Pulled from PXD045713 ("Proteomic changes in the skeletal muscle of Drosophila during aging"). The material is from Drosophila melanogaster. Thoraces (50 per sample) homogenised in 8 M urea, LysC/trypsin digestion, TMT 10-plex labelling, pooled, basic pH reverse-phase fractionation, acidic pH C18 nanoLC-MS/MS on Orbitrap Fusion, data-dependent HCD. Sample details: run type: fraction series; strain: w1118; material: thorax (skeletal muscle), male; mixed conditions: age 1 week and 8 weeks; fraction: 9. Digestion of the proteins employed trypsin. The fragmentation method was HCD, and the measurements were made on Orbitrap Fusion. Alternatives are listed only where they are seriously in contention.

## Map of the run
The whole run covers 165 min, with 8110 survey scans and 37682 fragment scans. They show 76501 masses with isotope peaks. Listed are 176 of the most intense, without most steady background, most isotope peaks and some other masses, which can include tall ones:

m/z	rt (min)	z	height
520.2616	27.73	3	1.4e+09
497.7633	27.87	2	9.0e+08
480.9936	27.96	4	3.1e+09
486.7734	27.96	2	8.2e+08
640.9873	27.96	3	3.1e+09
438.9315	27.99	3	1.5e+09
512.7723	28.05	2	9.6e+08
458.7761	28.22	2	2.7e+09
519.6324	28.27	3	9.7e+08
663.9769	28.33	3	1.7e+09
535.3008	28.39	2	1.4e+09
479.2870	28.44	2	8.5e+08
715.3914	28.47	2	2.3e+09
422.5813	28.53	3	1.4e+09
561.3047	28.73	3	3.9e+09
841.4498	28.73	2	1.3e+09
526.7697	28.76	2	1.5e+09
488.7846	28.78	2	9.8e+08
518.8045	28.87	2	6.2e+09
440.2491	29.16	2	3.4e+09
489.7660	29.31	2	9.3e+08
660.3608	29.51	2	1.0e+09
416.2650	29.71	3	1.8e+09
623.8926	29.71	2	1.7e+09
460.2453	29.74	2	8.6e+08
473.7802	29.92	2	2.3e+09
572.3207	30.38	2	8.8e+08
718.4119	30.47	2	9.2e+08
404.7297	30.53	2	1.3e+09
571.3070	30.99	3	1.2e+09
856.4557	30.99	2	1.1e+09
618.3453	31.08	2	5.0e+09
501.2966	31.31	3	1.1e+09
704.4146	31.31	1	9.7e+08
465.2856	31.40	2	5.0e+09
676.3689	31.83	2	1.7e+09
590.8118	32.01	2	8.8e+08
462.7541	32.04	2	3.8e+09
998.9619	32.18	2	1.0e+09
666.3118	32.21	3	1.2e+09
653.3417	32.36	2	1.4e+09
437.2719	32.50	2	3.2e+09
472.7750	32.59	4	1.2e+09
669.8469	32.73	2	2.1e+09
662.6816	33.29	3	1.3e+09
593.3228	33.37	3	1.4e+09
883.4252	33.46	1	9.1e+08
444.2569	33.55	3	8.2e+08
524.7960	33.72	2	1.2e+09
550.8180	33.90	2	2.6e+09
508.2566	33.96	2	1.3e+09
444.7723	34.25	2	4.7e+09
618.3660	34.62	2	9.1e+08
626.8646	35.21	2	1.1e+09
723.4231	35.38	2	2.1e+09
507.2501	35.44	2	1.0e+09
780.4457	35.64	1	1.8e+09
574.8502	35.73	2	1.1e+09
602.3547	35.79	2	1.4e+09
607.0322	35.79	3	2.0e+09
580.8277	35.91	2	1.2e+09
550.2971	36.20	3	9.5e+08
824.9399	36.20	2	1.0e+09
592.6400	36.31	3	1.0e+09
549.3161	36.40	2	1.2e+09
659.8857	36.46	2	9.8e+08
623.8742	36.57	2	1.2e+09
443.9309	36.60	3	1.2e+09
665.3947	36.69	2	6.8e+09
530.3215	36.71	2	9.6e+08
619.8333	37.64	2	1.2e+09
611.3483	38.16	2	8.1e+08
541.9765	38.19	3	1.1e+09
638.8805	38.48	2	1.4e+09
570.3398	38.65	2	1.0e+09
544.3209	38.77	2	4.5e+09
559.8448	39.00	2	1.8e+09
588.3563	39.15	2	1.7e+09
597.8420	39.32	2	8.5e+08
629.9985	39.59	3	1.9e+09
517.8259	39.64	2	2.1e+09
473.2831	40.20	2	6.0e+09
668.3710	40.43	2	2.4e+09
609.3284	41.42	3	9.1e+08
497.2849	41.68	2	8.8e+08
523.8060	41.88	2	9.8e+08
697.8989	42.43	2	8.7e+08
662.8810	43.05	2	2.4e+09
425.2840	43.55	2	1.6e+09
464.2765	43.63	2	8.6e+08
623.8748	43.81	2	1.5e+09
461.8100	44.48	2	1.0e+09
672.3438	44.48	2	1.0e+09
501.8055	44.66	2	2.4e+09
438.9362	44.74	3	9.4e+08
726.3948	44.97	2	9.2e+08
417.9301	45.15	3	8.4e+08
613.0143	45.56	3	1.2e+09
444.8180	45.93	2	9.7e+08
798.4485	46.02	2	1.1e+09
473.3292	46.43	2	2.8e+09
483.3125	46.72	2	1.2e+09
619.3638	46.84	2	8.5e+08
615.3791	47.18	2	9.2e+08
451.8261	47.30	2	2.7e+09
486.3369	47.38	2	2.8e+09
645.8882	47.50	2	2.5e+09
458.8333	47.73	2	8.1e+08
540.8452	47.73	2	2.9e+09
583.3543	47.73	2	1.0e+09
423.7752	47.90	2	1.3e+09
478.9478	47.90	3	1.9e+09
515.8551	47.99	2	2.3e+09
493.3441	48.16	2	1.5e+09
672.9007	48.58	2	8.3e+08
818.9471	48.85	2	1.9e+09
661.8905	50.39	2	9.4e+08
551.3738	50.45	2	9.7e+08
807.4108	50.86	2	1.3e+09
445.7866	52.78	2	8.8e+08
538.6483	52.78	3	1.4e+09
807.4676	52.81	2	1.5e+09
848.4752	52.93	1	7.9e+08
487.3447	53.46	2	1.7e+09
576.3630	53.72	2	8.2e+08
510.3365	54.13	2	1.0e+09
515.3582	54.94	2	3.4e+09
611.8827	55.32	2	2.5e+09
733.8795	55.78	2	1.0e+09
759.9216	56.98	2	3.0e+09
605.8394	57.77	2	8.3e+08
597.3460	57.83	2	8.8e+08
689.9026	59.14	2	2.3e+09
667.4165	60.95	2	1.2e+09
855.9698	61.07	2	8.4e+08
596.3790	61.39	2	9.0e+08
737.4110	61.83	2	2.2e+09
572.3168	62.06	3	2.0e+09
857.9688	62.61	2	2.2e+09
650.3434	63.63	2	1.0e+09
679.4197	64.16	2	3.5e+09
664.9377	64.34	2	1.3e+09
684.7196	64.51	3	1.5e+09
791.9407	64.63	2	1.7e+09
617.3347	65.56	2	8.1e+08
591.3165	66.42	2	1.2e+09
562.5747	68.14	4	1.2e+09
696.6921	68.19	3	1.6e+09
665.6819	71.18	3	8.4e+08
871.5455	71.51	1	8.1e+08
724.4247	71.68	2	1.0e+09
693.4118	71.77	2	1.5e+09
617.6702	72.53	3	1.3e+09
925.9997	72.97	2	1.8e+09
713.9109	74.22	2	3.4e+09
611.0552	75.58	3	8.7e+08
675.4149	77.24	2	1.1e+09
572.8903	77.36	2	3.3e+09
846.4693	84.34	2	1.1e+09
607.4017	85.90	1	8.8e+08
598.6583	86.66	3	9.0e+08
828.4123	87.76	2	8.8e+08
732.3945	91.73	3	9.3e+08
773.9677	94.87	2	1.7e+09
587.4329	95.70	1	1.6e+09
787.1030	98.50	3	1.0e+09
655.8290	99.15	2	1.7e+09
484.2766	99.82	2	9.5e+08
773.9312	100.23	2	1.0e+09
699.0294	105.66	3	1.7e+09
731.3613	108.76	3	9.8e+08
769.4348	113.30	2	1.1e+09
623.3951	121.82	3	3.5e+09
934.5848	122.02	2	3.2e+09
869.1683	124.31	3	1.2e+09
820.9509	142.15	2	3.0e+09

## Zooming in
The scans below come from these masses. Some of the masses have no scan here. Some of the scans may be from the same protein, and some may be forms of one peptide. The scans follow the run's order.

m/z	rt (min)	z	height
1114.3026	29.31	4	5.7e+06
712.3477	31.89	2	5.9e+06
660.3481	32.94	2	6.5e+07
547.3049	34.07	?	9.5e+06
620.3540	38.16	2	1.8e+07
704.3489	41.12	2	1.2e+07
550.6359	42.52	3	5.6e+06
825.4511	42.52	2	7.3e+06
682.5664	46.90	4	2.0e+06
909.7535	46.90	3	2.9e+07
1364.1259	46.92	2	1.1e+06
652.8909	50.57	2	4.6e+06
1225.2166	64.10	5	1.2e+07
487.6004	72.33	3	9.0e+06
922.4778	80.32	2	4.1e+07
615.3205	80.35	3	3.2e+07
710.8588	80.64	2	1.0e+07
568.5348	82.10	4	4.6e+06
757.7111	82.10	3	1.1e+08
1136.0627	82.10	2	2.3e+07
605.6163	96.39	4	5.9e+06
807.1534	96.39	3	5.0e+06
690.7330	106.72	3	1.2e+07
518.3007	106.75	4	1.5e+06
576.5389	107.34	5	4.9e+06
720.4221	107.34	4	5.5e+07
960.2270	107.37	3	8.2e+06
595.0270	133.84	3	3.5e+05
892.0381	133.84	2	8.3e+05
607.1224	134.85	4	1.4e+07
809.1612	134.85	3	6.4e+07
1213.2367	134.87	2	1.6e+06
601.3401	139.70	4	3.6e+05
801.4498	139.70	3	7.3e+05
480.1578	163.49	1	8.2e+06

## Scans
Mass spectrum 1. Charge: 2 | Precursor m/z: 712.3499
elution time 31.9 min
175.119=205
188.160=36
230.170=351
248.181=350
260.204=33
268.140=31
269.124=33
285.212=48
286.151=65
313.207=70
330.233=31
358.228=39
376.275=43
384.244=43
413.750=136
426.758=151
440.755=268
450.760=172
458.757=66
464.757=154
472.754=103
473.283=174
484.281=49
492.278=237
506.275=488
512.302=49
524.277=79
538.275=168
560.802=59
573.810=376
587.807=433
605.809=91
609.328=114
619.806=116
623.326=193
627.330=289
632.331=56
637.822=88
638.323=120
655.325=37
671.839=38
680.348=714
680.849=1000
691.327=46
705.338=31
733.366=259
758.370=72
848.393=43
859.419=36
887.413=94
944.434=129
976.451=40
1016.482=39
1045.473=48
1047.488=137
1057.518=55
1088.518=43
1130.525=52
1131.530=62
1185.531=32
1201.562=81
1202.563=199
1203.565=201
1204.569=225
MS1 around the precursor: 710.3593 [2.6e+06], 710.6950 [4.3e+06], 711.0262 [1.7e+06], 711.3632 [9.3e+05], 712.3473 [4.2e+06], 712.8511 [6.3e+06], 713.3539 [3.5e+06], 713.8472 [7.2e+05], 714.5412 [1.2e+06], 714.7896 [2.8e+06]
Assignment: [TMT6plex]-M[Oxidation]AQDMEGLQR, strong
Protein: Stromal interaction molecule homolog (Stim, P83094)
Annotated peaks: y1 = 175.119; y4 = 473.283; y6 = 733.366; y7 = 848.393; y8 = 976.451; y9 = 1047.488; b4 = 691.327; y2-NH3 = 286.151; b2-CH4SO = 384.244; b3-CH4SO = 512.302; b4-CH4SO = 627.330; b5-CH4SO = 758.370; b6-CH4SO = 887.413; b7-CH4SO = 944.434; b8-CH4SO = 1057.518; p-CH4SO²⁺ = 680.348; intact tag = 230.170; p-CH4SO²⁺ 13C = 680.849

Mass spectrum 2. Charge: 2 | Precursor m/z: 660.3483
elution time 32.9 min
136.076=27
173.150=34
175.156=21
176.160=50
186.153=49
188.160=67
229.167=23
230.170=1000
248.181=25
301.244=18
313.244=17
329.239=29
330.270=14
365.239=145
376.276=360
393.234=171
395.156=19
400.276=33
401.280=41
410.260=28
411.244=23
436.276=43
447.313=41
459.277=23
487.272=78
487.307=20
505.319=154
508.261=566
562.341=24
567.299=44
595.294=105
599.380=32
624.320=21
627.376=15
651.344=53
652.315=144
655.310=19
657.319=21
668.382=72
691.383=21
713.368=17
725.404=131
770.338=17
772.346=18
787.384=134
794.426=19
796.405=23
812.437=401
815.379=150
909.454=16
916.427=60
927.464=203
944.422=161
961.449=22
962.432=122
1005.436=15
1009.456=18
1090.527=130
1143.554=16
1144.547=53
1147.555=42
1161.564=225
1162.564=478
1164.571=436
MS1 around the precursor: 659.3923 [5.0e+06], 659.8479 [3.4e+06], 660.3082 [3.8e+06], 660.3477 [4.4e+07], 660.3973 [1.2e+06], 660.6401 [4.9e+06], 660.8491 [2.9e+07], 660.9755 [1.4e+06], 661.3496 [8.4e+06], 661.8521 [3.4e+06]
Assignment: [TMT6plex]-YDSGYEK[TMT6plex], very strong
Protein: Stromal interaction molecule homolog (Stim, P83094)
Annotated peaks: y1 = 376.276; y2 = 505.319; y3 = 668.382; y4 = 725.404; y5 = 812.437; y6 = 927.464; b1 = 393.234; b2 = 508.261; b3 = 595.294; b4 = 652.315; b5 = 815.379; b6 = 944.422; y2-H2O = 487.307; y5-H2O = 794.426; y6-H2O = 909.454; a1 = 365.239; a3 = 567.299; a4 = 624.320; a5 = 787.384; a6 = 916.427; p-H2O²⁺ = 651.344; immonium Y = 136.076; intact tag = 230.170

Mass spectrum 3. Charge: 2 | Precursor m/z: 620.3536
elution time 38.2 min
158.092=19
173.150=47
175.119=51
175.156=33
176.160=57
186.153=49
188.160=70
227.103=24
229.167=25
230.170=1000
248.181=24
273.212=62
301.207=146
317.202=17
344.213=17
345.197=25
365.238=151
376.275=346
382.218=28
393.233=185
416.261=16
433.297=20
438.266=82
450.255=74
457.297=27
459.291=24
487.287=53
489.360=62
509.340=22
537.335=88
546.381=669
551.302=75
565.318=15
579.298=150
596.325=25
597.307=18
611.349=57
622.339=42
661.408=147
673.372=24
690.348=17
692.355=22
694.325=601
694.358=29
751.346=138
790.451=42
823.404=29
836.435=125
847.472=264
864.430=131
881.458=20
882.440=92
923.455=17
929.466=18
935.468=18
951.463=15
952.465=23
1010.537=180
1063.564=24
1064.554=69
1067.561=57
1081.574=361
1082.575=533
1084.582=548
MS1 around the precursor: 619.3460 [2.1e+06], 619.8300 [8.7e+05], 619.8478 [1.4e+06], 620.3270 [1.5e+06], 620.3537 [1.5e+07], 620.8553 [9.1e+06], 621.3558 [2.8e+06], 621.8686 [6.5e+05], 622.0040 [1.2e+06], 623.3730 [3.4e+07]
Assignment: [TMT6plex]-YGEDGLK[TMT6plex], very strong
Protein: DnaJ protein homolog 1 (DnaJ-1, Q24133)
Annotated peaks: y1 = 376.275; y2 = 489.360; y3 = 546.381; y4 = 661.408; y5 = 790.451; y6 = 847.472; b1 = 393.233; b2 = 450.255; b3 = 579.298; b4 = 694.325; b5 = 751.346; b6 = 864.430; a1 = 365.238; a3 = 551.302; a6 = 836.435; p-H2O²⁺ = 611.349; intact tag = 230.170
Probably co-isolated: [TMT6plex]-SFTEEQLR, charge 2, m/z 619.83; its peaks: y1 = 175.119; y3 = 416.261; b3 = 565.318; b4 = 694.358; b5 = 823.404; b6 = 951.463

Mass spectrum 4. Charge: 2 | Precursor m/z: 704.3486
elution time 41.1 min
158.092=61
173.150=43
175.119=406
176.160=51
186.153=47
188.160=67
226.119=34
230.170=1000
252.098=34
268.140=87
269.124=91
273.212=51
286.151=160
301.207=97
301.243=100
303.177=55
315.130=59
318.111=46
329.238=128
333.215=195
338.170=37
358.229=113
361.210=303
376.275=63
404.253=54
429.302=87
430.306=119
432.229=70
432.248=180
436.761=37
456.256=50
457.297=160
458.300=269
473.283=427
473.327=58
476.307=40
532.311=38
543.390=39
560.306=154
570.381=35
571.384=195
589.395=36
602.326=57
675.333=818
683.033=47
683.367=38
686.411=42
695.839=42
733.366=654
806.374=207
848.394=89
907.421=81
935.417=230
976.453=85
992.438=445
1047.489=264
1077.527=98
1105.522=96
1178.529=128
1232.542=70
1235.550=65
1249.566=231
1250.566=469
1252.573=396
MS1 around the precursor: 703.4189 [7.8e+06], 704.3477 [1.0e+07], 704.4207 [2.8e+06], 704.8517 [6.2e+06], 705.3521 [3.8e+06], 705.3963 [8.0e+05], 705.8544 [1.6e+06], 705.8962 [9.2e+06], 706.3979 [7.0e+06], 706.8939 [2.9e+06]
Against scan 1, the neutral mass is about 16.00 Da lighter. The peaks in common include scan 1's y1, y4, y6, y7, y8 and y9. Shifted by that mass: that scan's b4 to 675.333.
Assignment: [TMT6plex]-MAQDMEGLQR, very strong
Protein: Stromal interaction molecule homolog (Stim, P83094)
Annotated peaks: y1 = 175.119; y2 = 303.177; y4 = 473.283; y5 = 602.326; y6 = 733.366; y7 = 848.394; y8 = 976.453; y9 = 1047.489; b1 = 361.210; b2 = 432.248; b3 = 560.306; b4 = 675.333; b5 = 806.374; b6 = 935.417; b7 = 992.438; b8 = 1105.522; y1-NH3 = 158.092; y2-NH3 = 286.151; y4-NH3 = 456.256; a1 = 333.215; a2 = 404.253; a3 = 532.311; a6 = 907.421; a8 = 1077.527; p-NH3²⁺ = 695.839; AQD internal = 315.130; MEG internal = 318.111; intact tag = 230.170

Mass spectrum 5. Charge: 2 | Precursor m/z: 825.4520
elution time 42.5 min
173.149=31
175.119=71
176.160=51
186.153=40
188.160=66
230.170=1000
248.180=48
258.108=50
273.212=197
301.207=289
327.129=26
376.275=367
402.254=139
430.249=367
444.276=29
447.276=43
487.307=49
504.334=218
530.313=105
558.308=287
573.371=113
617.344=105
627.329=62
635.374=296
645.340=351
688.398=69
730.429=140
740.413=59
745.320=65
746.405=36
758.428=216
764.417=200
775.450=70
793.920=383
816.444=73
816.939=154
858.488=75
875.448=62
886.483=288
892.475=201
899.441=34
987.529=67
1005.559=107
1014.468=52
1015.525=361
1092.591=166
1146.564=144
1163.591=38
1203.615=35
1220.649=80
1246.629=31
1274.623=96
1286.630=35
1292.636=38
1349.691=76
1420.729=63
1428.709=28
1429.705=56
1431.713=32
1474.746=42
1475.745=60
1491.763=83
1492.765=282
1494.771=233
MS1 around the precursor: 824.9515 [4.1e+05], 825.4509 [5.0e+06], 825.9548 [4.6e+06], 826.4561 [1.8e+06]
Assignment: [TMT6plex]-AEQSLQEMQK[TMT6plex], very strong
Protein: Stromal interaction molecule homolog (Stim, P83094)
Annotated peaks: y1 = 376.275; y2 = 504.334; y3 = 635.374; y4 = 764.417; y5 = 892.475; y6 = 1005.559; y7 = 1092.591; y8 = 1220.649; y9 = 1349.691; b1 = 301.207; b2 = 430.249; b3 = 558.308; b4 = 645.340; b5 = 758.428; b6 = 886.483; b7 = 1015.525; b8 = 1146.564; b9 = 1274.623; y2-NH3 = 487.307; y4-H2O = 746.405; y5-NH3 = 875.448; y8-NH3 = 1203.615; b4-H2O = 627.329; b5-H2O = 740.413; a1 = 273.212; a2 = 402.254; a3 = 530.313; a4 = 617.344; a5 = 730.429; a6 = 858.488; a7 = 987.529; a9 = 1246.629; p-H2O²⁺ = 816.444; p-NH3²⁺ = 816.939; EQ internal = 258.108; intact tag = 230.170

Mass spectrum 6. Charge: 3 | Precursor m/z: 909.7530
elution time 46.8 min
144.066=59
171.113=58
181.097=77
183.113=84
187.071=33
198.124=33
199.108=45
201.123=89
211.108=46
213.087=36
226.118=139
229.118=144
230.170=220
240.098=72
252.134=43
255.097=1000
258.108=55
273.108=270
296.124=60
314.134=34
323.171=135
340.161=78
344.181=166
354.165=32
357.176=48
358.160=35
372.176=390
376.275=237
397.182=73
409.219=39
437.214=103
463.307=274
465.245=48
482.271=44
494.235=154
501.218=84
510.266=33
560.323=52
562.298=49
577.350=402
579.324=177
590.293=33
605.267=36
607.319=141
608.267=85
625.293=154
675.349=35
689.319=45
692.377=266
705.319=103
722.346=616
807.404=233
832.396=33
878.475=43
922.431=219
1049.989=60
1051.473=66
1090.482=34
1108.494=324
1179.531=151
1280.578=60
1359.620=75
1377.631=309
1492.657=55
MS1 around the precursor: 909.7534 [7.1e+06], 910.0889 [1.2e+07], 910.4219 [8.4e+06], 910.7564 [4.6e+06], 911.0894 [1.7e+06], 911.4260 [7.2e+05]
Assignment: [Acetyl]-TEVEQPPQNGIDPTAGEDDDNSK[TMT6plex], very strong
Protein: Protein hu-li tai shao (hts, Q02645)
Annotated peaks: y1 = 376.275; y2 = 463.307; y3 = 577.350; y4 = 692.377; y5 = 807.404; y6 = 922.431; y7 = 1051.473; y8 = 1108.494; y9 = 1179.531; y10 = 1280.578; y11 = 1377.631; y11²⁺ = 689.319; y12 = 1492.657; y18²⁺ = 1049.989; b1 = 144.066; b2 = 273.108; b3 = 372.176; b4 = 501.218; y3-NH3 = 560.323; y4-NH3 = 675.349; y8-H2O = 1090.482; y11-H2O = 1359.620; b2-H2O = 255.097; b3-H2O = 354.165; a3 = 344.181; GI internal = 171.113; PT-H2O internal = 181.097; GE internal = 187.071; QP-CO internal = 198.124; PT internal = 199.108; EV-CO internal = 201.123; EV-H2O internal = 211.108; DP internal = 213.087; QP internal = 226.118; EV internal = 229.118; EQ-H2O internal = 240.098; EQ internal = 258.108; DPT-H2O internal = 296.124; DPT internal = 314.134; QPP internal = 323.171; PQN internal = 340.161; VEQ internal = 357.176; EVE internal = 358.160; PQNG internal = 397.182; PPQN internal = 437.214; PPQNG internal = 494.235; PQNGI internal = 510.266; PPQNGI internal = 607.319; PQNGID internal = 625.293; intact tag = 230.170

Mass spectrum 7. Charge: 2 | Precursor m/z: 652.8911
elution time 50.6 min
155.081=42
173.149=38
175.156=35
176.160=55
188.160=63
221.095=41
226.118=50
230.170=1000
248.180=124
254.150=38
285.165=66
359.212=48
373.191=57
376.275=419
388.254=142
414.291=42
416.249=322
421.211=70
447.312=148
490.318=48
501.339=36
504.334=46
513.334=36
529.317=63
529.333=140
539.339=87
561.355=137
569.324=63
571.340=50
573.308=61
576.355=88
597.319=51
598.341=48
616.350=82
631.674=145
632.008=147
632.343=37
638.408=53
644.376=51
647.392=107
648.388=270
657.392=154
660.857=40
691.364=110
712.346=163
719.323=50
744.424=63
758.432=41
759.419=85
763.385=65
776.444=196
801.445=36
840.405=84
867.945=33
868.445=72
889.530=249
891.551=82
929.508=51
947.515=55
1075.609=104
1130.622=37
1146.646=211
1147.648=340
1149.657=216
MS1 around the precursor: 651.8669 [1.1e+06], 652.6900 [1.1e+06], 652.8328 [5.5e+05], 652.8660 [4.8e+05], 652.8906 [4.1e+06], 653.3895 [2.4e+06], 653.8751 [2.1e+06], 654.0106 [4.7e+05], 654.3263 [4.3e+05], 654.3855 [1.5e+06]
Assignment: [TMT6plex]-WLQSGQK[TMT6plex], very strong
Protein: Deoxyhypusine hydroxylase (nero, Q9V9U4)
Annotated peaks: y1 = 376.275; y2 = 504.334; y3 = 561.355; y4 = 648.388; y5 = 776.444; y6 = 889.530; b1 = 416.249; b2 = 529.333; b3 = 657.392; b4 = 744.424; b5 = 801.445; b6 = 929.508; y5-H2O = 758.432; y5-NH3 = 759.419; a1 = 388.254; a2 = 501.339; p-NH3²⁺ = 644.376; intact tag = 230.170

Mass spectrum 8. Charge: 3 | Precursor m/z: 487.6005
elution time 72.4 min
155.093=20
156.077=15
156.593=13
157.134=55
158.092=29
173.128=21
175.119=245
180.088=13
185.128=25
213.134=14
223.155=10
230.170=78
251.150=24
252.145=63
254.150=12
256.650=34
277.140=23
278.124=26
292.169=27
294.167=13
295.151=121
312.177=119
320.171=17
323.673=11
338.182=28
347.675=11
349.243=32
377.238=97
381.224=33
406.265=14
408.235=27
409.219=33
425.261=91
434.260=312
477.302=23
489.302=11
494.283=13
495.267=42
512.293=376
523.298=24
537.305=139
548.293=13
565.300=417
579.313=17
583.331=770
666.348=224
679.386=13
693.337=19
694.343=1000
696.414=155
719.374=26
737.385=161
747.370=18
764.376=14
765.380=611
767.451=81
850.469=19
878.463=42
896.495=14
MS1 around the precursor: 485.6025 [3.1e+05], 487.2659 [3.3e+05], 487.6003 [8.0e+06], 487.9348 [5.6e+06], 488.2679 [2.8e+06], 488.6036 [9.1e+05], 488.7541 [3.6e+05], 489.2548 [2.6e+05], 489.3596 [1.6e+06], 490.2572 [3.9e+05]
Assignment: [TMT6plex]-FGMEAIASLHR, very strong
Protein: Stromal interaction molecule homolog (Stim, P83094)
Annotated peaks: y1 = 175.119; y2 = 312.177; y2²⁺ = 156.593; y3 = 425.261; y3²⁺ = 213.134; y4 = 512.293; y4²⁺ = 256.650; y5 = 583.331; y5²⁺ = 292.169; y6 = 696.414; y7 = 767.451; y8 = 896.495; b1 = 377.238; b2 = 434.260; b3 = 565.300; b4 = 694.343; b5 = 765.380; b6 = 878.463; y1-NH3 = 158.092; y2-H2O = 294.167; y2-NH3 = 295.151; y3-NH3 = 408.235; y4-H2O = 494.283; y4-NH3 = 495.267; y6-NH3 = 679.386; b5-H2O = 747.370; a1 = 349.243; a2 = 406.265; a3 = 537.305; a4 = 666.348; a5 = 737.385; a6 = 850.469; AI-CO internal = 157.134; AI internal = 185.128; LH-CO internal = 223.155; LH internal = 251.150; SLH-H2O internal = 320.171; SLH internal = 338.182; ASLH internal = 409.219; intact tag = 230.170

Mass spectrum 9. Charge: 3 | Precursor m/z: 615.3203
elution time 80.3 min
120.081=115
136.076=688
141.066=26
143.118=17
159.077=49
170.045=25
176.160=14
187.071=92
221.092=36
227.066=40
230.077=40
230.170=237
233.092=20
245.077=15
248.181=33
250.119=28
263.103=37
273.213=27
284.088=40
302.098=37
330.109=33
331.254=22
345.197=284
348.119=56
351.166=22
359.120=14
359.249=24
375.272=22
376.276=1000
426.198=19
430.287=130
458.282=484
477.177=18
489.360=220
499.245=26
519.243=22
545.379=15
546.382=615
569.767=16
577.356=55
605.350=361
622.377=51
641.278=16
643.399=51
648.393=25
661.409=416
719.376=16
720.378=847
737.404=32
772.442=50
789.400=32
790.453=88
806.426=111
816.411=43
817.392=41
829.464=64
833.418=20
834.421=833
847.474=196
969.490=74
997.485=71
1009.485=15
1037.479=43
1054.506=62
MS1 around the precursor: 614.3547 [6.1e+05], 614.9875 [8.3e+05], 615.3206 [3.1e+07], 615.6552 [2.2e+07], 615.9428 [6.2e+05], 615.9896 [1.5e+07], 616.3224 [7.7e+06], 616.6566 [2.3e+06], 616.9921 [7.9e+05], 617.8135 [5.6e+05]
Compared with scan 3, this peptide measures about 604.25 Da heavier. Shared peaks include that scan's y1, y2, y3, y4, y5 and y6. Moved by the same mass: that scan's b1 to 997.485 (b6 here), b2 to 1054.506 (b7 here).
Assignment: [TMT6plex]-DIFDNYGEDGLK[TMT6plex], very strong
Protein: DnaJ protein homolog 1 (DnaJ-1, Q24133)
Annotated peaks: y1 = 376.276; y2 = 489.360; y3 = 546.382; y4 = 661.409; y5 = 790.453; y6 = 847.474; b1 = 345.197; b2 = 458.282; b3 = 605.350; b4 = 720.378; b5 = 834.421; b6 = 997.485; b7 = 1054.506; y1-NH3 = 359.249; y4-H2O = 643.399; y5-H2O = 772.442; y6-H2O = 829.464; b5-H2O = 816.411; b5-NH3 = 817.392; b7-NH3 = 1037.479; a2 = 430.287; a3 = 577.356; a5 = 806.426; a6 = 969.490; GE-CO internal = 159.077; GE internal = 187.071; YG internal = 221.092; ED-H2O internal = 227.066; DN internal = 230.077; ED internal = 245.077; FD internal = 263.103; GED-H2O internal = 284.088; GED internal = 302.098; GEDG internal = 359.120; immonium F = 120.081; immonium Y = 136.076; intact tag = 230.170

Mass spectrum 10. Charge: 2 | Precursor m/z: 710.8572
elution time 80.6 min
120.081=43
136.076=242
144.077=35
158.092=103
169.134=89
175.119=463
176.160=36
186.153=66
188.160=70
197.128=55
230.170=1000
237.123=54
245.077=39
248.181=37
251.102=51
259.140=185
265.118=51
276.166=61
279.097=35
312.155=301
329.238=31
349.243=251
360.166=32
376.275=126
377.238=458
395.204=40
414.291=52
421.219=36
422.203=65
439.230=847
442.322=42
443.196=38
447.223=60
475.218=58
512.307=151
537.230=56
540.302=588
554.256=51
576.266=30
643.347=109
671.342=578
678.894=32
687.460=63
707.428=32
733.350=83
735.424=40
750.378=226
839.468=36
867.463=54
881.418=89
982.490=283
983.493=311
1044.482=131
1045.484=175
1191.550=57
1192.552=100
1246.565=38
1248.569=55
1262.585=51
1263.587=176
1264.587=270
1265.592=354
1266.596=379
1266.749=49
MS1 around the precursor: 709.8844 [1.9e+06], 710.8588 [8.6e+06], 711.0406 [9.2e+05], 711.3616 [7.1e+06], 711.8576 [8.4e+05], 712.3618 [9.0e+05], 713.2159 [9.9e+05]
Assignment: [TMT6plex]-FYMPVDYTR, very strong
Protein: Larval serum protein 1 beta chain (Lsp1beta, P11996) (or a close relative)
Annotated peaks: y1 = 175.119; y2 = 276.166; y3 = 439.230; y4 = 554.256; y6 = 750.378; y7 = 881.418; y8 = 1044.482; b1 = 377.238; b2 = 540.302; b3 = 671.342; b5 = 867.463; b6 = 982.490; y1-NH3 = 158.092; y2-NH3 = 259.140; y3-H2O = 421.219; y3-NH3 = 422.203; y4-NH3 = 537.230; y6-NH3 = 733.350; a1 = 349.243; a2 = 512.307; a3 = 643.347; a5 = 839.468; PV-CO internal = 169.134; PV internal = 197.128; YT-CO internal = 237.123; DY-CO internal = 251.102; YT internal = 265.118; DY internal = 279.097; PVD internal = 312.155; MPVD internal = 443.196; PVDY internal = 475.218; PVDYT internal = 576.266; immonium F = 120.081; immonium Y = 136.076; intact tag = 230.170; b6 13C = 983.493

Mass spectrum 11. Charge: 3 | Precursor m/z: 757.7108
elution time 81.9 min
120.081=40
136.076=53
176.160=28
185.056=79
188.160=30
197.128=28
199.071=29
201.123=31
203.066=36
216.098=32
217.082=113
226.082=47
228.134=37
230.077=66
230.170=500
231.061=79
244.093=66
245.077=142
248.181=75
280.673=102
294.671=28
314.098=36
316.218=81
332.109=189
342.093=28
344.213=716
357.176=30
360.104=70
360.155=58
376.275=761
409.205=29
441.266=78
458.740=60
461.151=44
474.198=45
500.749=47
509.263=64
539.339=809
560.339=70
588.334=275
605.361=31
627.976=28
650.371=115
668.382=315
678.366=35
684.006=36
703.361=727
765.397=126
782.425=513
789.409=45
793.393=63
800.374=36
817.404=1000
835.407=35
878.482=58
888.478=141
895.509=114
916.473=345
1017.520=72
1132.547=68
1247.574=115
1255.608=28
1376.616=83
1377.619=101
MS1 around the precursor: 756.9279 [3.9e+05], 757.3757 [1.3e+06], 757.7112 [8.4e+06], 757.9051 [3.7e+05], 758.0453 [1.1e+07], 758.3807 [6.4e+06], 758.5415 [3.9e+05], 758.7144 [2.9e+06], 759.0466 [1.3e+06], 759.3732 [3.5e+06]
Assignment: [TMT6plex]-NPFDNVTDDELNEYK[TMT6plex], very strong
Protein: Protein hu-li tai shao (hts, Q02645)
Annotated peaks: y1 = 376.275; y2 = 539.339; y3 = 668.382; y4 = 782.425; y5 = 895.509; b1 = 344.213; b2 = 441.266; b3 = 588.334; b4 = 703.361; b5 = 817.404; b6 = 916.473; b7 = 1017.520; b8 = 1132.547; b9 = 1247.574; b10 = 1376.616; y3-H2O = 650.371; y4-NH3 = 765.397; y5-NH3 = 878.482; b5-NH3 = 800.374; a1 = 316.218; a3 = 560.339; a5 = 789.409; a6 = 888.478; TD-H2O internal = 199.071; VT internal = 201.123; DD-CO internal = 203.066; NE-CO internal = 216.098; TD internal = 217.082; NE-H2O internal = 226.082; LN internal = 228.134; DN internal = 230.077; DD internal = 231.061; NE internal = 244.093; DE internal = 245.077; TDD-H2O internal = 314.098; TDD internal = 332.109; DDE-H2O internal = 342.093; ELN internal = 357.176; DDE internal = 360.104; PFD internal = 360.155; TDDE internal = 461.151; PFDN internal = 474.198; immonium F = 120.081; immonium Y = 136.076; intact tag = 230.170; b10 13C = 1377.619

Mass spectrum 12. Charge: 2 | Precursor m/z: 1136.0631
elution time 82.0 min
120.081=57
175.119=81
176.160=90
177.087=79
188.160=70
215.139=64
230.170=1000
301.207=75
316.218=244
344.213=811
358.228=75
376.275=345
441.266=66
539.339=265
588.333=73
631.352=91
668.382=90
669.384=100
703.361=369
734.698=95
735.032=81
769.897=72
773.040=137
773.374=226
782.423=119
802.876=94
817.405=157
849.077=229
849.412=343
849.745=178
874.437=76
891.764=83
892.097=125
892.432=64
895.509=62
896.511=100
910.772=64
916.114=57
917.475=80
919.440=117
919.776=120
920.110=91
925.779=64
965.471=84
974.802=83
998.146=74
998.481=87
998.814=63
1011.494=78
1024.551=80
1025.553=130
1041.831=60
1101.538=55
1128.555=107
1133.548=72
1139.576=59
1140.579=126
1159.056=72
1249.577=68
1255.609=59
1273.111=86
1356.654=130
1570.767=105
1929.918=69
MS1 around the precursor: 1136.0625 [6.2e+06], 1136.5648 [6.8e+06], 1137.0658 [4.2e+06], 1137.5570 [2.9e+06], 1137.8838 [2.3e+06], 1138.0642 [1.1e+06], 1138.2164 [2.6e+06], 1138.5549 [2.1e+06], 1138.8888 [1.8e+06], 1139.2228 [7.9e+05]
The same neutral mass as scan 11, at another charge and at about the same time. Recurring here: that scan's b3, b4, b5, y1, y2, y3, y4 and y5.
Assignment: [TMT6plex]-NPFDNVTDDELNEYK[TMT6plex], very strong
Protein: Protein hu-li tai shao (hts, Q02645)
Annotated peaks: y1 = 376.275; y2 = 539.339; y3 = 668.382; y4 = 782.423; y5 = 895.509; y6 = 1024.551; y7 = 1139.576; b1 = 344.213; b2 = 441.266; b3 = 588.333; b4 = 703.361; b5 = 817.405; a1 = 316.218; immonium F = 120.081; intact tag = 230.170

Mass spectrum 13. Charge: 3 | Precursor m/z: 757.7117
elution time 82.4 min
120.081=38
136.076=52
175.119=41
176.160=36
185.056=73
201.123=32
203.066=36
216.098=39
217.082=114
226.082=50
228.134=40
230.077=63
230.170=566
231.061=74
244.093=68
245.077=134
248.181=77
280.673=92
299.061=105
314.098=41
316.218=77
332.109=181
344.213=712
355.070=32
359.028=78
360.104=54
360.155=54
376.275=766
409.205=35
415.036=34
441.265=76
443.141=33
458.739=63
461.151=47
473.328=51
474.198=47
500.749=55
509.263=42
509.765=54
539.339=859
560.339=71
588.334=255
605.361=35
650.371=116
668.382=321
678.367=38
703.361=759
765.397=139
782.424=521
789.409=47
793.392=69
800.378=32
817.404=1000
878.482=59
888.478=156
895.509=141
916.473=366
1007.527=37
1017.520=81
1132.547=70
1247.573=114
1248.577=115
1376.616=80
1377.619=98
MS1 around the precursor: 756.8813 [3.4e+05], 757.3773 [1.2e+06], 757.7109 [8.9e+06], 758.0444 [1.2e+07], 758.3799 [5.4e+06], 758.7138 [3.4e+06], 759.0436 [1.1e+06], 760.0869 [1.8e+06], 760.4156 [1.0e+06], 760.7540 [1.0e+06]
Same neutral mass as scan 12, at another charge and at about the same time. The peaks in common include scan 12's b3, b4, b5, y1, y2, y3, y4 and y5.
Assignment: [TMT6plex]-NPFDNVTDDELNEYK[TMT6plex], very strong
Protein: Protein hu-li tai shao (hts, Q02645)
Annotated peaks: y1 = 376.275; y2 = 539.339; y3 = 668.382; y4 = 782.424; y5 = 895.509; b1 = 344.213; b2 = 441.265; b3 = 588.334; b4 = 703.361; b5 = 817.404; b6 = 916.473; b7 = 1017.520; b8 = 1132.547; b9 = 1247.573; b10 = 1376.616; y3-H2O = 650.371; y4-NH3 = 765.397; y5-NH3 = 878.482; y6-NH3 = 1007.527; b5-NH3 = 800.378; a1 = 316.218; a3 = 560.339; a5 = 789.409; a6 = 888.478; VT internal = 201.123; DD-CO internal = 203.066; NE-CO internal = 216.098; TD internal = 217.082; NE-H2O internal = 226.082; LN internal = 228.134; DN internal = 230.077; DD internal = 231.061; NE internal = 244.093; DE internal = 245.077; TDD-H2O internal = 314.098; TDD internal = 332.109; DDE internal = 360.104; PFD internal = 360.155; TDDE internal = 461.151; PFDN internal = 474.198; immonium F = 120.081; immonium Y = 136.076; intact tag = 230.170; b9 13C = 1248.577; b10 13C = 1377.619

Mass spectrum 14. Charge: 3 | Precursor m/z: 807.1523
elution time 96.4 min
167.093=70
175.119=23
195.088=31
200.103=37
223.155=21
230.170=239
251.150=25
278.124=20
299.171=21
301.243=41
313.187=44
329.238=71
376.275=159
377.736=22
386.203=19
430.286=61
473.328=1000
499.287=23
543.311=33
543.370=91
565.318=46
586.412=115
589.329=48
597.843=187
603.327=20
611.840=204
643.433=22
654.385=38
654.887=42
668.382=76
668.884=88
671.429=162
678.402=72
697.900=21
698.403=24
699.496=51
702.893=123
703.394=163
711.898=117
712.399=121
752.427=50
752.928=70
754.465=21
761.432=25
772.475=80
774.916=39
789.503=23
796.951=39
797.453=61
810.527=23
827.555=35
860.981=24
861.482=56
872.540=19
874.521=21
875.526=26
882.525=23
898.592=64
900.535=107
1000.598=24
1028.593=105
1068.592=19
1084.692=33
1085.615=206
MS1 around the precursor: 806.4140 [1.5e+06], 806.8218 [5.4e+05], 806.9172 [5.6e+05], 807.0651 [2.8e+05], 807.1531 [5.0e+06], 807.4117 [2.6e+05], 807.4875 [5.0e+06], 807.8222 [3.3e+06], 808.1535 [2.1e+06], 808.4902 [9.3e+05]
Assignment: [TMT6plex]-VTLQTQQGHLSVAQLIPK[TMT6plex], very strong
Protein: BcDNA.GH02431 (Dic1, Q9Y166)
Annotated peaks: y1 = 376.275; y2 = 473.328; y3 = 586.412; y4 = 699.496; y5 = 827.555; y6 = 898.592; y8 = 1084.692; b1 = 329.238; b2 = 430.286; b3 = 543.370; b4 = 671.429; b5 = 772.475; b6 = 900.535; b7 = 1028.593; b8 = 1085.615; b9²⁺ = 611.840; b10²⁺ = 668.382; b11²⁺ = 711.898; b12²⁺ = 761.432; b13²⁺ = 796.951; b14²⁺ = 860.981; y5-NH3 = 810.527; b5-H2O = 754.465; b6-H2O = 882.525; b8-NH3 = 1068.592; b9-NH3²⁺ = 603.327; b11-H2O²⁺ = 702.893; b12-H2O²⁺ = 752.427; a1 = 301.243; a4 = 643.433; a6 = 872.540; a7 = 1000.598; GH-CO internal = 167.093; GH internal = 195.088; AQ internal = 200.103; HL-CO internal = 223.155; HL internal = 251.150; VAQ internal = 299.171; AQL internal = 313.187; SVAQ internal = 386.203; intact tag = 230.170; b10²⁺ 13C = 668.884; b11-H2O²⁺ 13C = 703.394; b11²⁺ 13C = 712.399; b12-H2O²⁺ 13C = 752.928; b13²⁺ 13C = 797.453

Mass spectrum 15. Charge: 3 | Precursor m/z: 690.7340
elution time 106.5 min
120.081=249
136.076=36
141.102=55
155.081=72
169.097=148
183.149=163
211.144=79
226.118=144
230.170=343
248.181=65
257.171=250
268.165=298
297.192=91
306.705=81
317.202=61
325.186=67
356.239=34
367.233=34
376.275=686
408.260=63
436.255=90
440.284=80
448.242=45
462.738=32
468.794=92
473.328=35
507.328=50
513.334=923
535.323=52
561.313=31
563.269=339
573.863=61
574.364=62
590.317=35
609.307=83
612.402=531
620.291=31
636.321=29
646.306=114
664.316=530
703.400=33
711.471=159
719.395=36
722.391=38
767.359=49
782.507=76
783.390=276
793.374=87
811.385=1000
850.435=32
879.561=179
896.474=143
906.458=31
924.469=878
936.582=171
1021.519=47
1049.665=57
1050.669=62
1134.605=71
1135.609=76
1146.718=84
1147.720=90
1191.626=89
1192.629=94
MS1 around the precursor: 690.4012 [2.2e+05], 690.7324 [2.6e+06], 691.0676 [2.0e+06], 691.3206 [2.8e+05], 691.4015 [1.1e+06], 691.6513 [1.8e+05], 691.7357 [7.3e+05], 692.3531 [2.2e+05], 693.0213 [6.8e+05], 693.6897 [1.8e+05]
Assignment: [TMT6plex]-SMDTFLPLGPAVVHK[TMT6plex], very strong
Protein: GH23390p (Dmel\CG6028, Q95SI7)
Annotated peaks: y1 = 376.275; y2 = 513.334; y2²⁺ = 257.171; y3 = 612.402; y3²⁺ = 306.705; y4 = 711.471; y4²⁺ = 356.239; y5 = 782.507; y6 = 879.561; y6²⁺ = 440.284; y7 = 936.582; y7²⁺ = 468.794; y8 = 1049.665; y9 = 1146.718; y9²⁺ = 573.863; b1 = 317.202; b2 = 448.242; b3 = 563.269; b4 = 664.316; b5 = 811.385; b6 = 924.469; b7 = 1021.519; b8 = 1134.605; b9 = 1191.626; b4-H2O = 646.306; b5-H2O = 793.374; b6-H2O = 906.458; a4 = 636.321; a5 = 783.390; a6 = 896.474; PA-CO internal = 141.102; GP internal = 155.081; PA internal = 169.097; LP-CO internal = 183.149; LP internal = 211.144; GPA internal = 226.118; PLG internal = 268.165; GPAV internal = 325.186; PAVV internal = 367.233; PLGPA internal = 436.255; PLGPAV internal = 535.323; immonium F = 120.081; intact tag = 230.170; y9²⁺ 13C = 574.364; y8 13C = 1050.669; b8 13C = 1135.609; y9 13C = 1147.720; b9 13C = 1192.629

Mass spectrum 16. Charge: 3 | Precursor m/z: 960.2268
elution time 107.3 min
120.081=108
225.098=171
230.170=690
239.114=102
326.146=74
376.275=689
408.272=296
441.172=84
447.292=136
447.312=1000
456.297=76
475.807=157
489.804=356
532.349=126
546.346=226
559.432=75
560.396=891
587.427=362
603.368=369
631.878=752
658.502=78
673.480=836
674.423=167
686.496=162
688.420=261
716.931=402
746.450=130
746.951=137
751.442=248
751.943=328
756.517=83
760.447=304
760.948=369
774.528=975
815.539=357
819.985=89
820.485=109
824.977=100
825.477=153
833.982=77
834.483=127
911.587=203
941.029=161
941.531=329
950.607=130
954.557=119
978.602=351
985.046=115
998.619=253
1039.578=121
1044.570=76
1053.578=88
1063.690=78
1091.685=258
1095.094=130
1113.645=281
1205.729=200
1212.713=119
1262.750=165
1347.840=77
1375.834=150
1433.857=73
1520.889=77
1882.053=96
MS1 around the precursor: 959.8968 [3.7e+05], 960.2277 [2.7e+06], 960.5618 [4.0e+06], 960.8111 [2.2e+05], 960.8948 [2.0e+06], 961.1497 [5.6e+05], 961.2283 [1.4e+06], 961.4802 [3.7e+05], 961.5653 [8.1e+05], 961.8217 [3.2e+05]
Assignment: [TMT6plex]-K[TMT6plex]VEYINGLGSFVDSHTLLAK[TMT6plex], very strong
Protein: Thioredoxin reductase 1, mitochondrial (Trxr1, P91938)
Annotated peaks: y1 = 376.275; y2 = 447.312; y3 = 560.396; y4 = 673.480; y5 = 774.528; y6 = 911.587; y6²⁺ = 456.297; y7 = 998.619; y8 = 1113.645; y9 = 1212.713; b1 = 587.427; b2 = 686.496; b3 = 815.539; b3²⁺ = 408.272; b4 = 978.602; b4²⁺ = 489.804; b5 = 1091.685; b5²⁺ = 546.346; b6 = 1205.729; b6²⁺ = 603.368; b7 = 1262.750; b7²⁺ = 631.878; b8 = 1375.834; b8²⁺ = 688.420; b9²⁺ = 716.931; b10²⁺ = 760.447; b11²⁺ = 833.982; b13²⁺ = 941.029; y5-H2O = 756.517; y6-H2O²⁺ = 447.292; b10-H2O²⁺ = 751.442; b11-H2O²⁺ = 824.977; b15-NH3²⁺ = 1044.570; b16-NH3²⁺ = 1095.094; a1 = 559.432; a2 = 658.502; a4 = 950.607; a5 = 1063.690; a8 = 1347.840; p-NH3³⁺ = 954.557; SH internal = 225.098; HT internal = 239.114; SHT internal = 326.146; DSHT internal = 441.172; immonium F = 120.081; intact tag = 230.170; b10-H2O²⁺ 13C = 751.943; b10²⁺ 13C = 760.948; b11-H2O²⁺ 13C = 825.477; b11²⁺ 13C = 834.483; b13²⁺ 13C = 941.531

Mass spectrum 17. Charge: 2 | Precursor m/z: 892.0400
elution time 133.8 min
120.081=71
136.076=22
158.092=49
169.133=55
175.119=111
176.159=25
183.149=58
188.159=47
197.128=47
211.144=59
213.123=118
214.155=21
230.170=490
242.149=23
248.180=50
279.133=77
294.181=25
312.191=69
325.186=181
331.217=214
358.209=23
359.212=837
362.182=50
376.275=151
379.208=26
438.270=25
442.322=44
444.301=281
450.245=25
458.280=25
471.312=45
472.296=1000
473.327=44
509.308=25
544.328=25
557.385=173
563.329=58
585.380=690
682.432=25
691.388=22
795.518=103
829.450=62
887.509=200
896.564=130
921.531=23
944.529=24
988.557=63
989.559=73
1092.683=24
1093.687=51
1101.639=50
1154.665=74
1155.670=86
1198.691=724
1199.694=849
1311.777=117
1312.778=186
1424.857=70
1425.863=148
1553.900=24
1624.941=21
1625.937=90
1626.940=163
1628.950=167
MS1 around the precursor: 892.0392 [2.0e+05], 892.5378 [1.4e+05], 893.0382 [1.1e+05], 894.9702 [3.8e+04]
Assignment: [TMT6plex]-ELLPLTPVQLAGFR, very strong
Protein: Mediator of RNA polymerase II transcription subunit 19 (MED19, Q9VVL6)
Annotated peaks: y1 = 175.119; y3 = 379.208; y4 = 450.245; y5 = 563.329; y6 = 691.388; y8 = 887.509; y9 = 988.557; y10 = 1101.639; y11 = 1198.691; y12 = 1311.777; y13 = 1424.857; b1 = 359.212; b2 = 472.296; b3 = 585.380; b4 = 682.432; b5 = 795.518; b6 = 896.564; b8 = 1092.683; y1-NH3 = 158.092; y3-NH3 = 362.182; a1 = 331.217; a2 = 444.301; a3 = 557.385; PV-CO internal = 169.133; LP-CO internal = 183.149; PV internal = 197.128; LP internal = 211.144; QL-CO internal = 214.155; QL internal = 242.149; PLT-H2O internal = 294.181; PLT internal = 312.191; PVQ internal = 325.186; PVQL internal = 438.270; PVQLA internal = 509.308; immonium F = 120.081; intact tag = 230.170; y9 13C = 989.559; y11 13C = 1199.694; y12 13C = 1312.778

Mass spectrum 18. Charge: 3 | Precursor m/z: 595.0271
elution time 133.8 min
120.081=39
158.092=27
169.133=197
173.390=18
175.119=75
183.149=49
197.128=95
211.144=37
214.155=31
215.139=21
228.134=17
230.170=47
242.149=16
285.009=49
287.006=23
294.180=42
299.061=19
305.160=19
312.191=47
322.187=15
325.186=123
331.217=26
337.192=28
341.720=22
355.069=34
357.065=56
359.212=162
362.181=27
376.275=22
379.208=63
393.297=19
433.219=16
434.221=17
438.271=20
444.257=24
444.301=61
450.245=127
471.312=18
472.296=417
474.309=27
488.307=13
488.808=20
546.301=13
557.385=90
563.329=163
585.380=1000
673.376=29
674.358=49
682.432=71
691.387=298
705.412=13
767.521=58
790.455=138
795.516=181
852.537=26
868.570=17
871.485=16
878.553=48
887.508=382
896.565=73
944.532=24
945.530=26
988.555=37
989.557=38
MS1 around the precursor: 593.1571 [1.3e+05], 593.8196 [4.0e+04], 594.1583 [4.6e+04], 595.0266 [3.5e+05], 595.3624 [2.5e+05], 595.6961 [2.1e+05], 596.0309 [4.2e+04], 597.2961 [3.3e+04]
The same neutral mass as scan 17, in a different charge state and at about the same time. Recurring here: scan 17's b6, y1, y3, y4, y5, y6, y8 and y9.
Assignment: [TMT6plex]-ELLPLTPVQLAGFR, very strong
Protein: Mediator of RNA polymerase II transcription subunit 19 (MED19, Q9VVL6)
Annotated peaks: y1 = 175.119; y2 = 322.187; y3 = 379.208; y4 = 450.245; y5 = 563.329; y6 = 691.387; y7 = 790.455; y8 = 887.508; y8²⁺ = 444.257; y9 = 988.555; b1 = 359.212; b2 = 472.296; b3 = 585.380; b4 = 682.432; b5 = 795.516; b6 = 896.565; y1-NH3 = 158.092; y2-NH3 = 305.160; y3-NH3 = 362.181; y4-NH3 = 433.219; y5-NH3 = 546.301; y6-NH3 = 674.358; b6-H2O = 878.553; a1 = 331.217; a2 = 444.301; a3 = 557.385; a5 = 767.521; a6 = 868.570; PV-CO internal = 169.133; LP-CO internal = 183.149; PV internal = 197.128; LP internal = 211.144; QL-CO internal = 214.155; LT internal = 215.139; VQ internal = 228.134; QL internal = 242.149; PLT-H2O internal = 294.180; PLT internal = 312.191; PVQ internal = 325.186; PVQL internal = 438.271; immonium F = 120.081; intact tag = 230.170; y9 13C = 989.557

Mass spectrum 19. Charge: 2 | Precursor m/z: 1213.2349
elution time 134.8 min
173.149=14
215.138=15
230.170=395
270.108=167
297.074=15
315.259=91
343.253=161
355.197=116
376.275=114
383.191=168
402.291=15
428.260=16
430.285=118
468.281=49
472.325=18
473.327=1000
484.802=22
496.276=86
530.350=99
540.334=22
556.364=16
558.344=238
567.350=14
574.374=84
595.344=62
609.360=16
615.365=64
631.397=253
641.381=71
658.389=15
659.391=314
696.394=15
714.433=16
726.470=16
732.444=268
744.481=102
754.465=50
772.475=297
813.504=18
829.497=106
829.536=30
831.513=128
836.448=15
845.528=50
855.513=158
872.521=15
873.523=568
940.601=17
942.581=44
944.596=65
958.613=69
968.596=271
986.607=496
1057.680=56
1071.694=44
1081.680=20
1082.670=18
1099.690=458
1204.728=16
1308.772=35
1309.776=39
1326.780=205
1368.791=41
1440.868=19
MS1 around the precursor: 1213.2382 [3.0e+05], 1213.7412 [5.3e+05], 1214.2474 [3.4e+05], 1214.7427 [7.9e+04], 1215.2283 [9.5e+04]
Assignment: [TMT6plex]-LSQTITLLPGDIIVTGTPK[TMT6plex], very strong
Protein: GH23390p (Dmel\CG6028, Q95SI7)
Annotated peaks: y1 = 376.275; y2 = 473.327; y3 = 574.374; y4 = 631.397; y5 = 732.444; y6 = 831.513; y7 = 944.596; y8 = 1057.680; y10²⁺ = 615.365; y11 = 1326.780; b1 = 343.253; b2 = 430.285; b3 = 558.344; b4 = 659.391; b5 = 772.475; b6 = 873.523; b7 = 986.607; b8 = 1099.690; b11 = 1368.791; y3-H2O = 556.364; y5-H2O = 714.433; y6-H2O = 813.504; y11-H2O = 1308.772; b3-H2O = 540.334; b4-H2O = 641.381; b5-H2O = 754.465; b6-H2O = 855.513; b7-H2O = 968.596; b8-H2O = 1081.680; b8-NH3 = 1082.670; a1 = 315.259; a2 = 402.291; a3 = 530.350; a5 = 744.481; a6 = 845.528; a7 = 958.613; a8 = 1071.694; p-NH3²⁺ = 1204.728; TI internal = 215.138; PGD internal = 270.108; LPGD internal = 383.191; PGDII internal = 496.276; PGDIIV internal = 595.344; intact tag = 230.170; y11-H2O 13C = 1309.776

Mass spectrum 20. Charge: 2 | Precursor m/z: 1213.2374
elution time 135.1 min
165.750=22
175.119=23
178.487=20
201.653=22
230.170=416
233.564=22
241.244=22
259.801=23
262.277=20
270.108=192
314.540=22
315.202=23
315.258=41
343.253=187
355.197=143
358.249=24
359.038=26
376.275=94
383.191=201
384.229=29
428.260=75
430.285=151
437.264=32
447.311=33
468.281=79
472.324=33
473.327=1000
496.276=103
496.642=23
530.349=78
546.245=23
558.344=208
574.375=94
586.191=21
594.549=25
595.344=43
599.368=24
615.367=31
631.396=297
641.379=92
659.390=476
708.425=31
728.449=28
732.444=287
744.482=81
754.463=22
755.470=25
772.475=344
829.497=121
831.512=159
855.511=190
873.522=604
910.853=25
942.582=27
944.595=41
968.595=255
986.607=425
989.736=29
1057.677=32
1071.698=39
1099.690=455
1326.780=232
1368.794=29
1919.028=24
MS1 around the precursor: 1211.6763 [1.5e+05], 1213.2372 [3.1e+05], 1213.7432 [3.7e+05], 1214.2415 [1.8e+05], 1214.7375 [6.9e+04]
The same precursor as scan 19 and at about the same time. The peaks in common include that scan's y3, y4, y5, y6, y7, y8, y10²⁺ and y11.
Assignment: [TMT6plex]-LSQTITLLPGDIIVTGTPK[TMT6plex], very strong
Protein: GH23390p (Dmel\CG6028, Q95SI7)
Annotated peaks: y1 = 376.275; y2 = 473.327; y3 = 574.375; y4 = 631.396; y5 = 732.444; y6 = 831.512; y7 = 944.595; y8 = 1057.677; y10²⁺ = 615.367; y11 = 1326.780; b1 = 343.253; b2 = 430.285; b3 = 558.344; b4 = 659.390; b5 = 772.475; b6 = 873.522; b7 = 986.607; b8 = 1099.690; b11 = 1368.794; b4-H2O = 641.379; b5-H2O = 754.463; b6-H2O = 855.511; b7-H2O = 968.595; a1 = 315.258; a3 = 530.349; a5 = 744.482; a8 = 1071.698; PGD internal = 270.108; LPGD internal = 383.191; PGDII internal = 496.276; PGDIIV internal = 595.344; intact tag = 230.170

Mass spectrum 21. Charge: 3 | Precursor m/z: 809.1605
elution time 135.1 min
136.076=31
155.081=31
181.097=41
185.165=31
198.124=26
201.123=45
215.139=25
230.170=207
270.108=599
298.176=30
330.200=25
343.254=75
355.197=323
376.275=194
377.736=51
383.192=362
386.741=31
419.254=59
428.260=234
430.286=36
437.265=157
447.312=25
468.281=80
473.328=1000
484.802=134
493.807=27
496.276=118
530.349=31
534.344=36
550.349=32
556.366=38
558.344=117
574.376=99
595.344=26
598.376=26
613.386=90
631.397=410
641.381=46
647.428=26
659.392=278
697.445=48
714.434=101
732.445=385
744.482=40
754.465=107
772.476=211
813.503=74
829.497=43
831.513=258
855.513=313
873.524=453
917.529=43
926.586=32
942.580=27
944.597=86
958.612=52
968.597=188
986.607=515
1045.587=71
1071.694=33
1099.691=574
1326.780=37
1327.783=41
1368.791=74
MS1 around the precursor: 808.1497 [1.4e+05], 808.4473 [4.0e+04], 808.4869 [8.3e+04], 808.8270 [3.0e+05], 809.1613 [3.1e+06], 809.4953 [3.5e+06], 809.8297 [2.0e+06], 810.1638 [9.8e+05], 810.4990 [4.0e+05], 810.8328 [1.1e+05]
Same neutral mass as scan 20, in a different charge state and at about the same time. Recurring here: scan 20's y1, y2, y3, y4, y5, y6, y7 and y11.
Assignment: [TMT6plex]-LSQTITLLPGDIIVTGTPK[TMT6plex], very strong
Protein: GH23390p (Dmel\CG6028, Q95SI7)
Annotated peaks: y1 = 376.275; y2 = 473.328; y3 = 574.376; y4 = 631.397; y5 = 732.445; y6 = 831.513; y7 = 944.597; y11 = 1326.780; b1 = 343.254; b2 = 430.286; b3 = 558.344; b4 = 659.392; b5 = 772.476; b6 = 873.524; b7 = 986.607; b8 = 1099.691; b11 = 1368.791; y3-H2O = 556.366; y4-H2O = 613.386; y5-H2O = 714.434; y6-H2O = 813.503; y7-H2O = 926.586; b4-H2O = 641.381; b5-H2O = 754.465; b6-H2O = 855.513; b7-H2O = 968.597; a3 = 530.349; a5 = 744.482; a7 = 958.612; a8 = 1071.694; PG internal = 155.081; VT internal = 201.123; TI internal = 215.139; PGD internal = 270.108; LPGD internal = 383.192; PGDII internal = 496.276; PGDIIV internal = 595.344; intact tag = 230.170; y11 13C = 1327.783

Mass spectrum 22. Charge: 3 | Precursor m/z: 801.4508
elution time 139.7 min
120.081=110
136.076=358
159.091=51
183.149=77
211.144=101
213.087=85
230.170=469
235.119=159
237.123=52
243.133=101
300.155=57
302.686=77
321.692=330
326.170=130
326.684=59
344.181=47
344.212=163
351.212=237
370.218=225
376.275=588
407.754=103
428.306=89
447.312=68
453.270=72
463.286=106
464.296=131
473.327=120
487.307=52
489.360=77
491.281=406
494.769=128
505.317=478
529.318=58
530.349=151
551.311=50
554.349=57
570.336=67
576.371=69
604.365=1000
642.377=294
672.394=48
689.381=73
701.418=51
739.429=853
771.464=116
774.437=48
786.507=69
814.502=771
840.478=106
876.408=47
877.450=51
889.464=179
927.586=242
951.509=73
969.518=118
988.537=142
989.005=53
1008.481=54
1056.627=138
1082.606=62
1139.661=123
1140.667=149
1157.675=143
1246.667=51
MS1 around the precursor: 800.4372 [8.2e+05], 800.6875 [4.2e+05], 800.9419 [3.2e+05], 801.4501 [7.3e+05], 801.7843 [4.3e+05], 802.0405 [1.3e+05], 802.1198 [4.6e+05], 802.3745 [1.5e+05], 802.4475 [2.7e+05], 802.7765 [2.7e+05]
Assignment: [TMT6plex]-NFLPLLETYLETPHEK[TMT6plex], very strong
Protein: Hpr1 (Hpr1, Q9VNI8)
Annotated peaks: y1 = 376.275; y2 = 505.317; y3 = 642.377; y3²⁺ = 321.692; y4 = 739.429; y4²⁺ = 370.218; y5 = 840.478; y6 = 969.518; y7 = 1082.606; b1 = 344.212; b2 = 491.281; b3 = 604.365; b4 = 701.418; b5 = 814.502; b6 = 927.586; b7 = 1056.627; b8 = 1157.675; y2-H2O = 487.307; y6-H2O = 951.509; b8-H2O = 1139.661; a2 = 463.286; a3 = 576.371; a5 = 786.507; LP-CO internal = 183.149; LP internal = 211.144; PH internal = 235.119; LE internal = 243.133; LET-H2O internal = 326.170; LET internal = 344.181; PLLE internal = 453.270; immonium F = 120.081; immonium Y = 136.076; intact tag = 230.170; b8-H2O 13C = 1140.667

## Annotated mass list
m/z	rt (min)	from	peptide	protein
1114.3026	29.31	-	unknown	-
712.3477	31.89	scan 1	[TMT6plex]-M[Oxidation]AQDMEGLQR	Stim
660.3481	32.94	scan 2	[TMT6plex]-YDSGYEK[TMT6plex]	Stim
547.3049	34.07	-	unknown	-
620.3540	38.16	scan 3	[TMT6plex]-YGEDGLK[TMT6plex]	DnaJ-1
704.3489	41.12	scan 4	[TMT6plex]-MAQDMEGLQR	Stim
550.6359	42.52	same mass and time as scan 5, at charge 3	[TMT6plex]-AEQSLQEMQK[TMT6plex]	Stim
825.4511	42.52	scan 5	[TMT6plex]-AEQSLQEMQK[TMT6plex]	Stim
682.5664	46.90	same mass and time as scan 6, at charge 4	[Acetyl]-TEVEQPPQNGIDPTAGEDDDNSK[TMT6plex]	hts
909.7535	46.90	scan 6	[Acetyl]-TEVEQPPQNGIDPTAGEDDDNSK[TMT6plex]	hts
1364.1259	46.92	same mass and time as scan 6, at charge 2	[Acetyl]-TEVEQPPQNGIDPTAGEDDDNSK[TMT6plex]	hts
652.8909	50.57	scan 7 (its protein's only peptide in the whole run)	[TMT6plex]-WLQSGQK[TMT6plex]	nero (rests on one peptide)
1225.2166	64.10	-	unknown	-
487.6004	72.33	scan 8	[TMT6plex]-FGMEAIASLHR	Stim
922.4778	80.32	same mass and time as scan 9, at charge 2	[TMT6plex]-DIFDNYGEDGLK[TMT6plex]	DnaJ-1
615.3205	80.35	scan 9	[TMT6plex]-DIFDNYGEDGLK[TMT6plex]	DnaJ-1
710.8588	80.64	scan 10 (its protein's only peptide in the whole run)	[TMT6plex]-FYMPVDYTR	Lsp1beta (or a close relative) (rests on one peptide)
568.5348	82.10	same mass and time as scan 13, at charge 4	[TMT6plex]-NPFDNVTDDELNEYK[TMT6plex]	hts
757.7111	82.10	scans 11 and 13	[TMT6plex]-NPFDNVTDDELNEYK[TMT6plex]	hts
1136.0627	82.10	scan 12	[TMT6plex]-NPFDNVTDDELNEYK[TMT6plex]	hts
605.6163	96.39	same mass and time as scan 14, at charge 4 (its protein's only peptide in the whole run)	[TMT6plex]-VTLQTQQGHLSVAQLIPK[TMT6plex]	Dic1 (rests on one peptide)
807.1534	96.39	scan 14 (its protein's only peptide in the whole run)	[TMT6plex]-VTLQTQQGHLSVAQLIPK[TMT6plex]	Dic1 (rests on one peptide)
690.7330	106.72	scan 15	[TMT6plex]-SMDTFLPLGPAVVHK[TMT6plex]	GH23390p (Q95SI7)
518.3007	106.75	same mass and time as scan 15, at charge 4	[TMT6plex]-SMDTFLPLGPAVVHK[TMT6plex]	GH23390p (Q95SI7)
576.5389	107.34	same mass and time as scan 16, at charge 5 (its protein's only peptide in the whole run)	[TMT6plex]-K[TMT6plex]VEYINGLGSFVDSHTLLAK[TMT6plex]	Trxr1 (rests on one peptide)
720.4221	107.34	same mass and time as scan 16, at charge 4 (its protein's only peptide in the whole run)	[TMT6plex]-K[TMT6plex]VEYINGLGSFVDSHTLLAK[TMT6plex]	Trxr1 (rests on one peptide)
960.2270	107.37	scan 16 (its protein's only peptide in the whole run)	[TMT6plex]-K[TMT6plex]VEYINGLGSFVDSHTLLAK[TMT6plex]	Trxr1 (rests on one peptide)
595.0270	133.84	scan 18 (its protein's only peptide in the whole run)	[TMT6plex]-ELLPLTPVQLAGFR	MED19 (rests on one peptide)
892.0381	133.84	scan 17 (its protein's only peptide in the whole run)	[TMT6plex]-ELLPLTPVQLAGFR	MED19 (rests on one peptide)
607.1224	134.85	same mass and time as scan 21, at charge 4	[TMT6plex]-LSQTITLLPGDIIVTGTPK[TMT6plex]	GH23390p (Q95SI7)
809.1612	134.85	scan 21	[TMT6plex]-LSQTITLLPGDIIVTGTPK[TMT6plex]	GH23390p (Q95SI7)
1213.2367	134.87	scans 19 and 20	[TMT6plex]-LSQTITLLPGDIIVTGTPK[TMT6plex]	GH23390p (Q95SI7)
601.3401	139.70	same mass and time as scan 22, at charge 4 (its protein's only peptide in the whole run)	[TMT6plex]-NFLPLLETYLETPHEK[TMT6plex]	Hpr1 (rests on one peptide)
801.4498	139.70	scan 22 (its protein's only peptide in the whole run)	[TMT6plex]-NFLPLLETYLETPHEK[TMT6plex]	Hpr1 (rests on one peptide)
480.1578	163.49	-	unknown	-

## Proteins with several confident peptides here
- Scans 1, 2, 4, 5 and 8: 4 peptides of Stromal interaction molecule homolog (Stim, P83094). These scans cover residues 142-152, 177-183 and 324-343 of its 570 residues.
- Scans 3 and 9: 2 peptides of DnaJ protein homolog 1 (DnaJ-1, Q24133). These scans cover residues 62-73 of its 334 residues.
- Scans 6, 11, 12 and 13: 2 peptides of Protein hu-li tai shao (hts, Q02645). These scans cover residues 2-24 and 580-594 of its 1156 residues.
- Scans 15, 19, 20 and 21: 2 peptides of GH23390p (Dmel\CG6028, Q95SI7). These scans cover residues 187-201 and 240-258 of its 293 residues.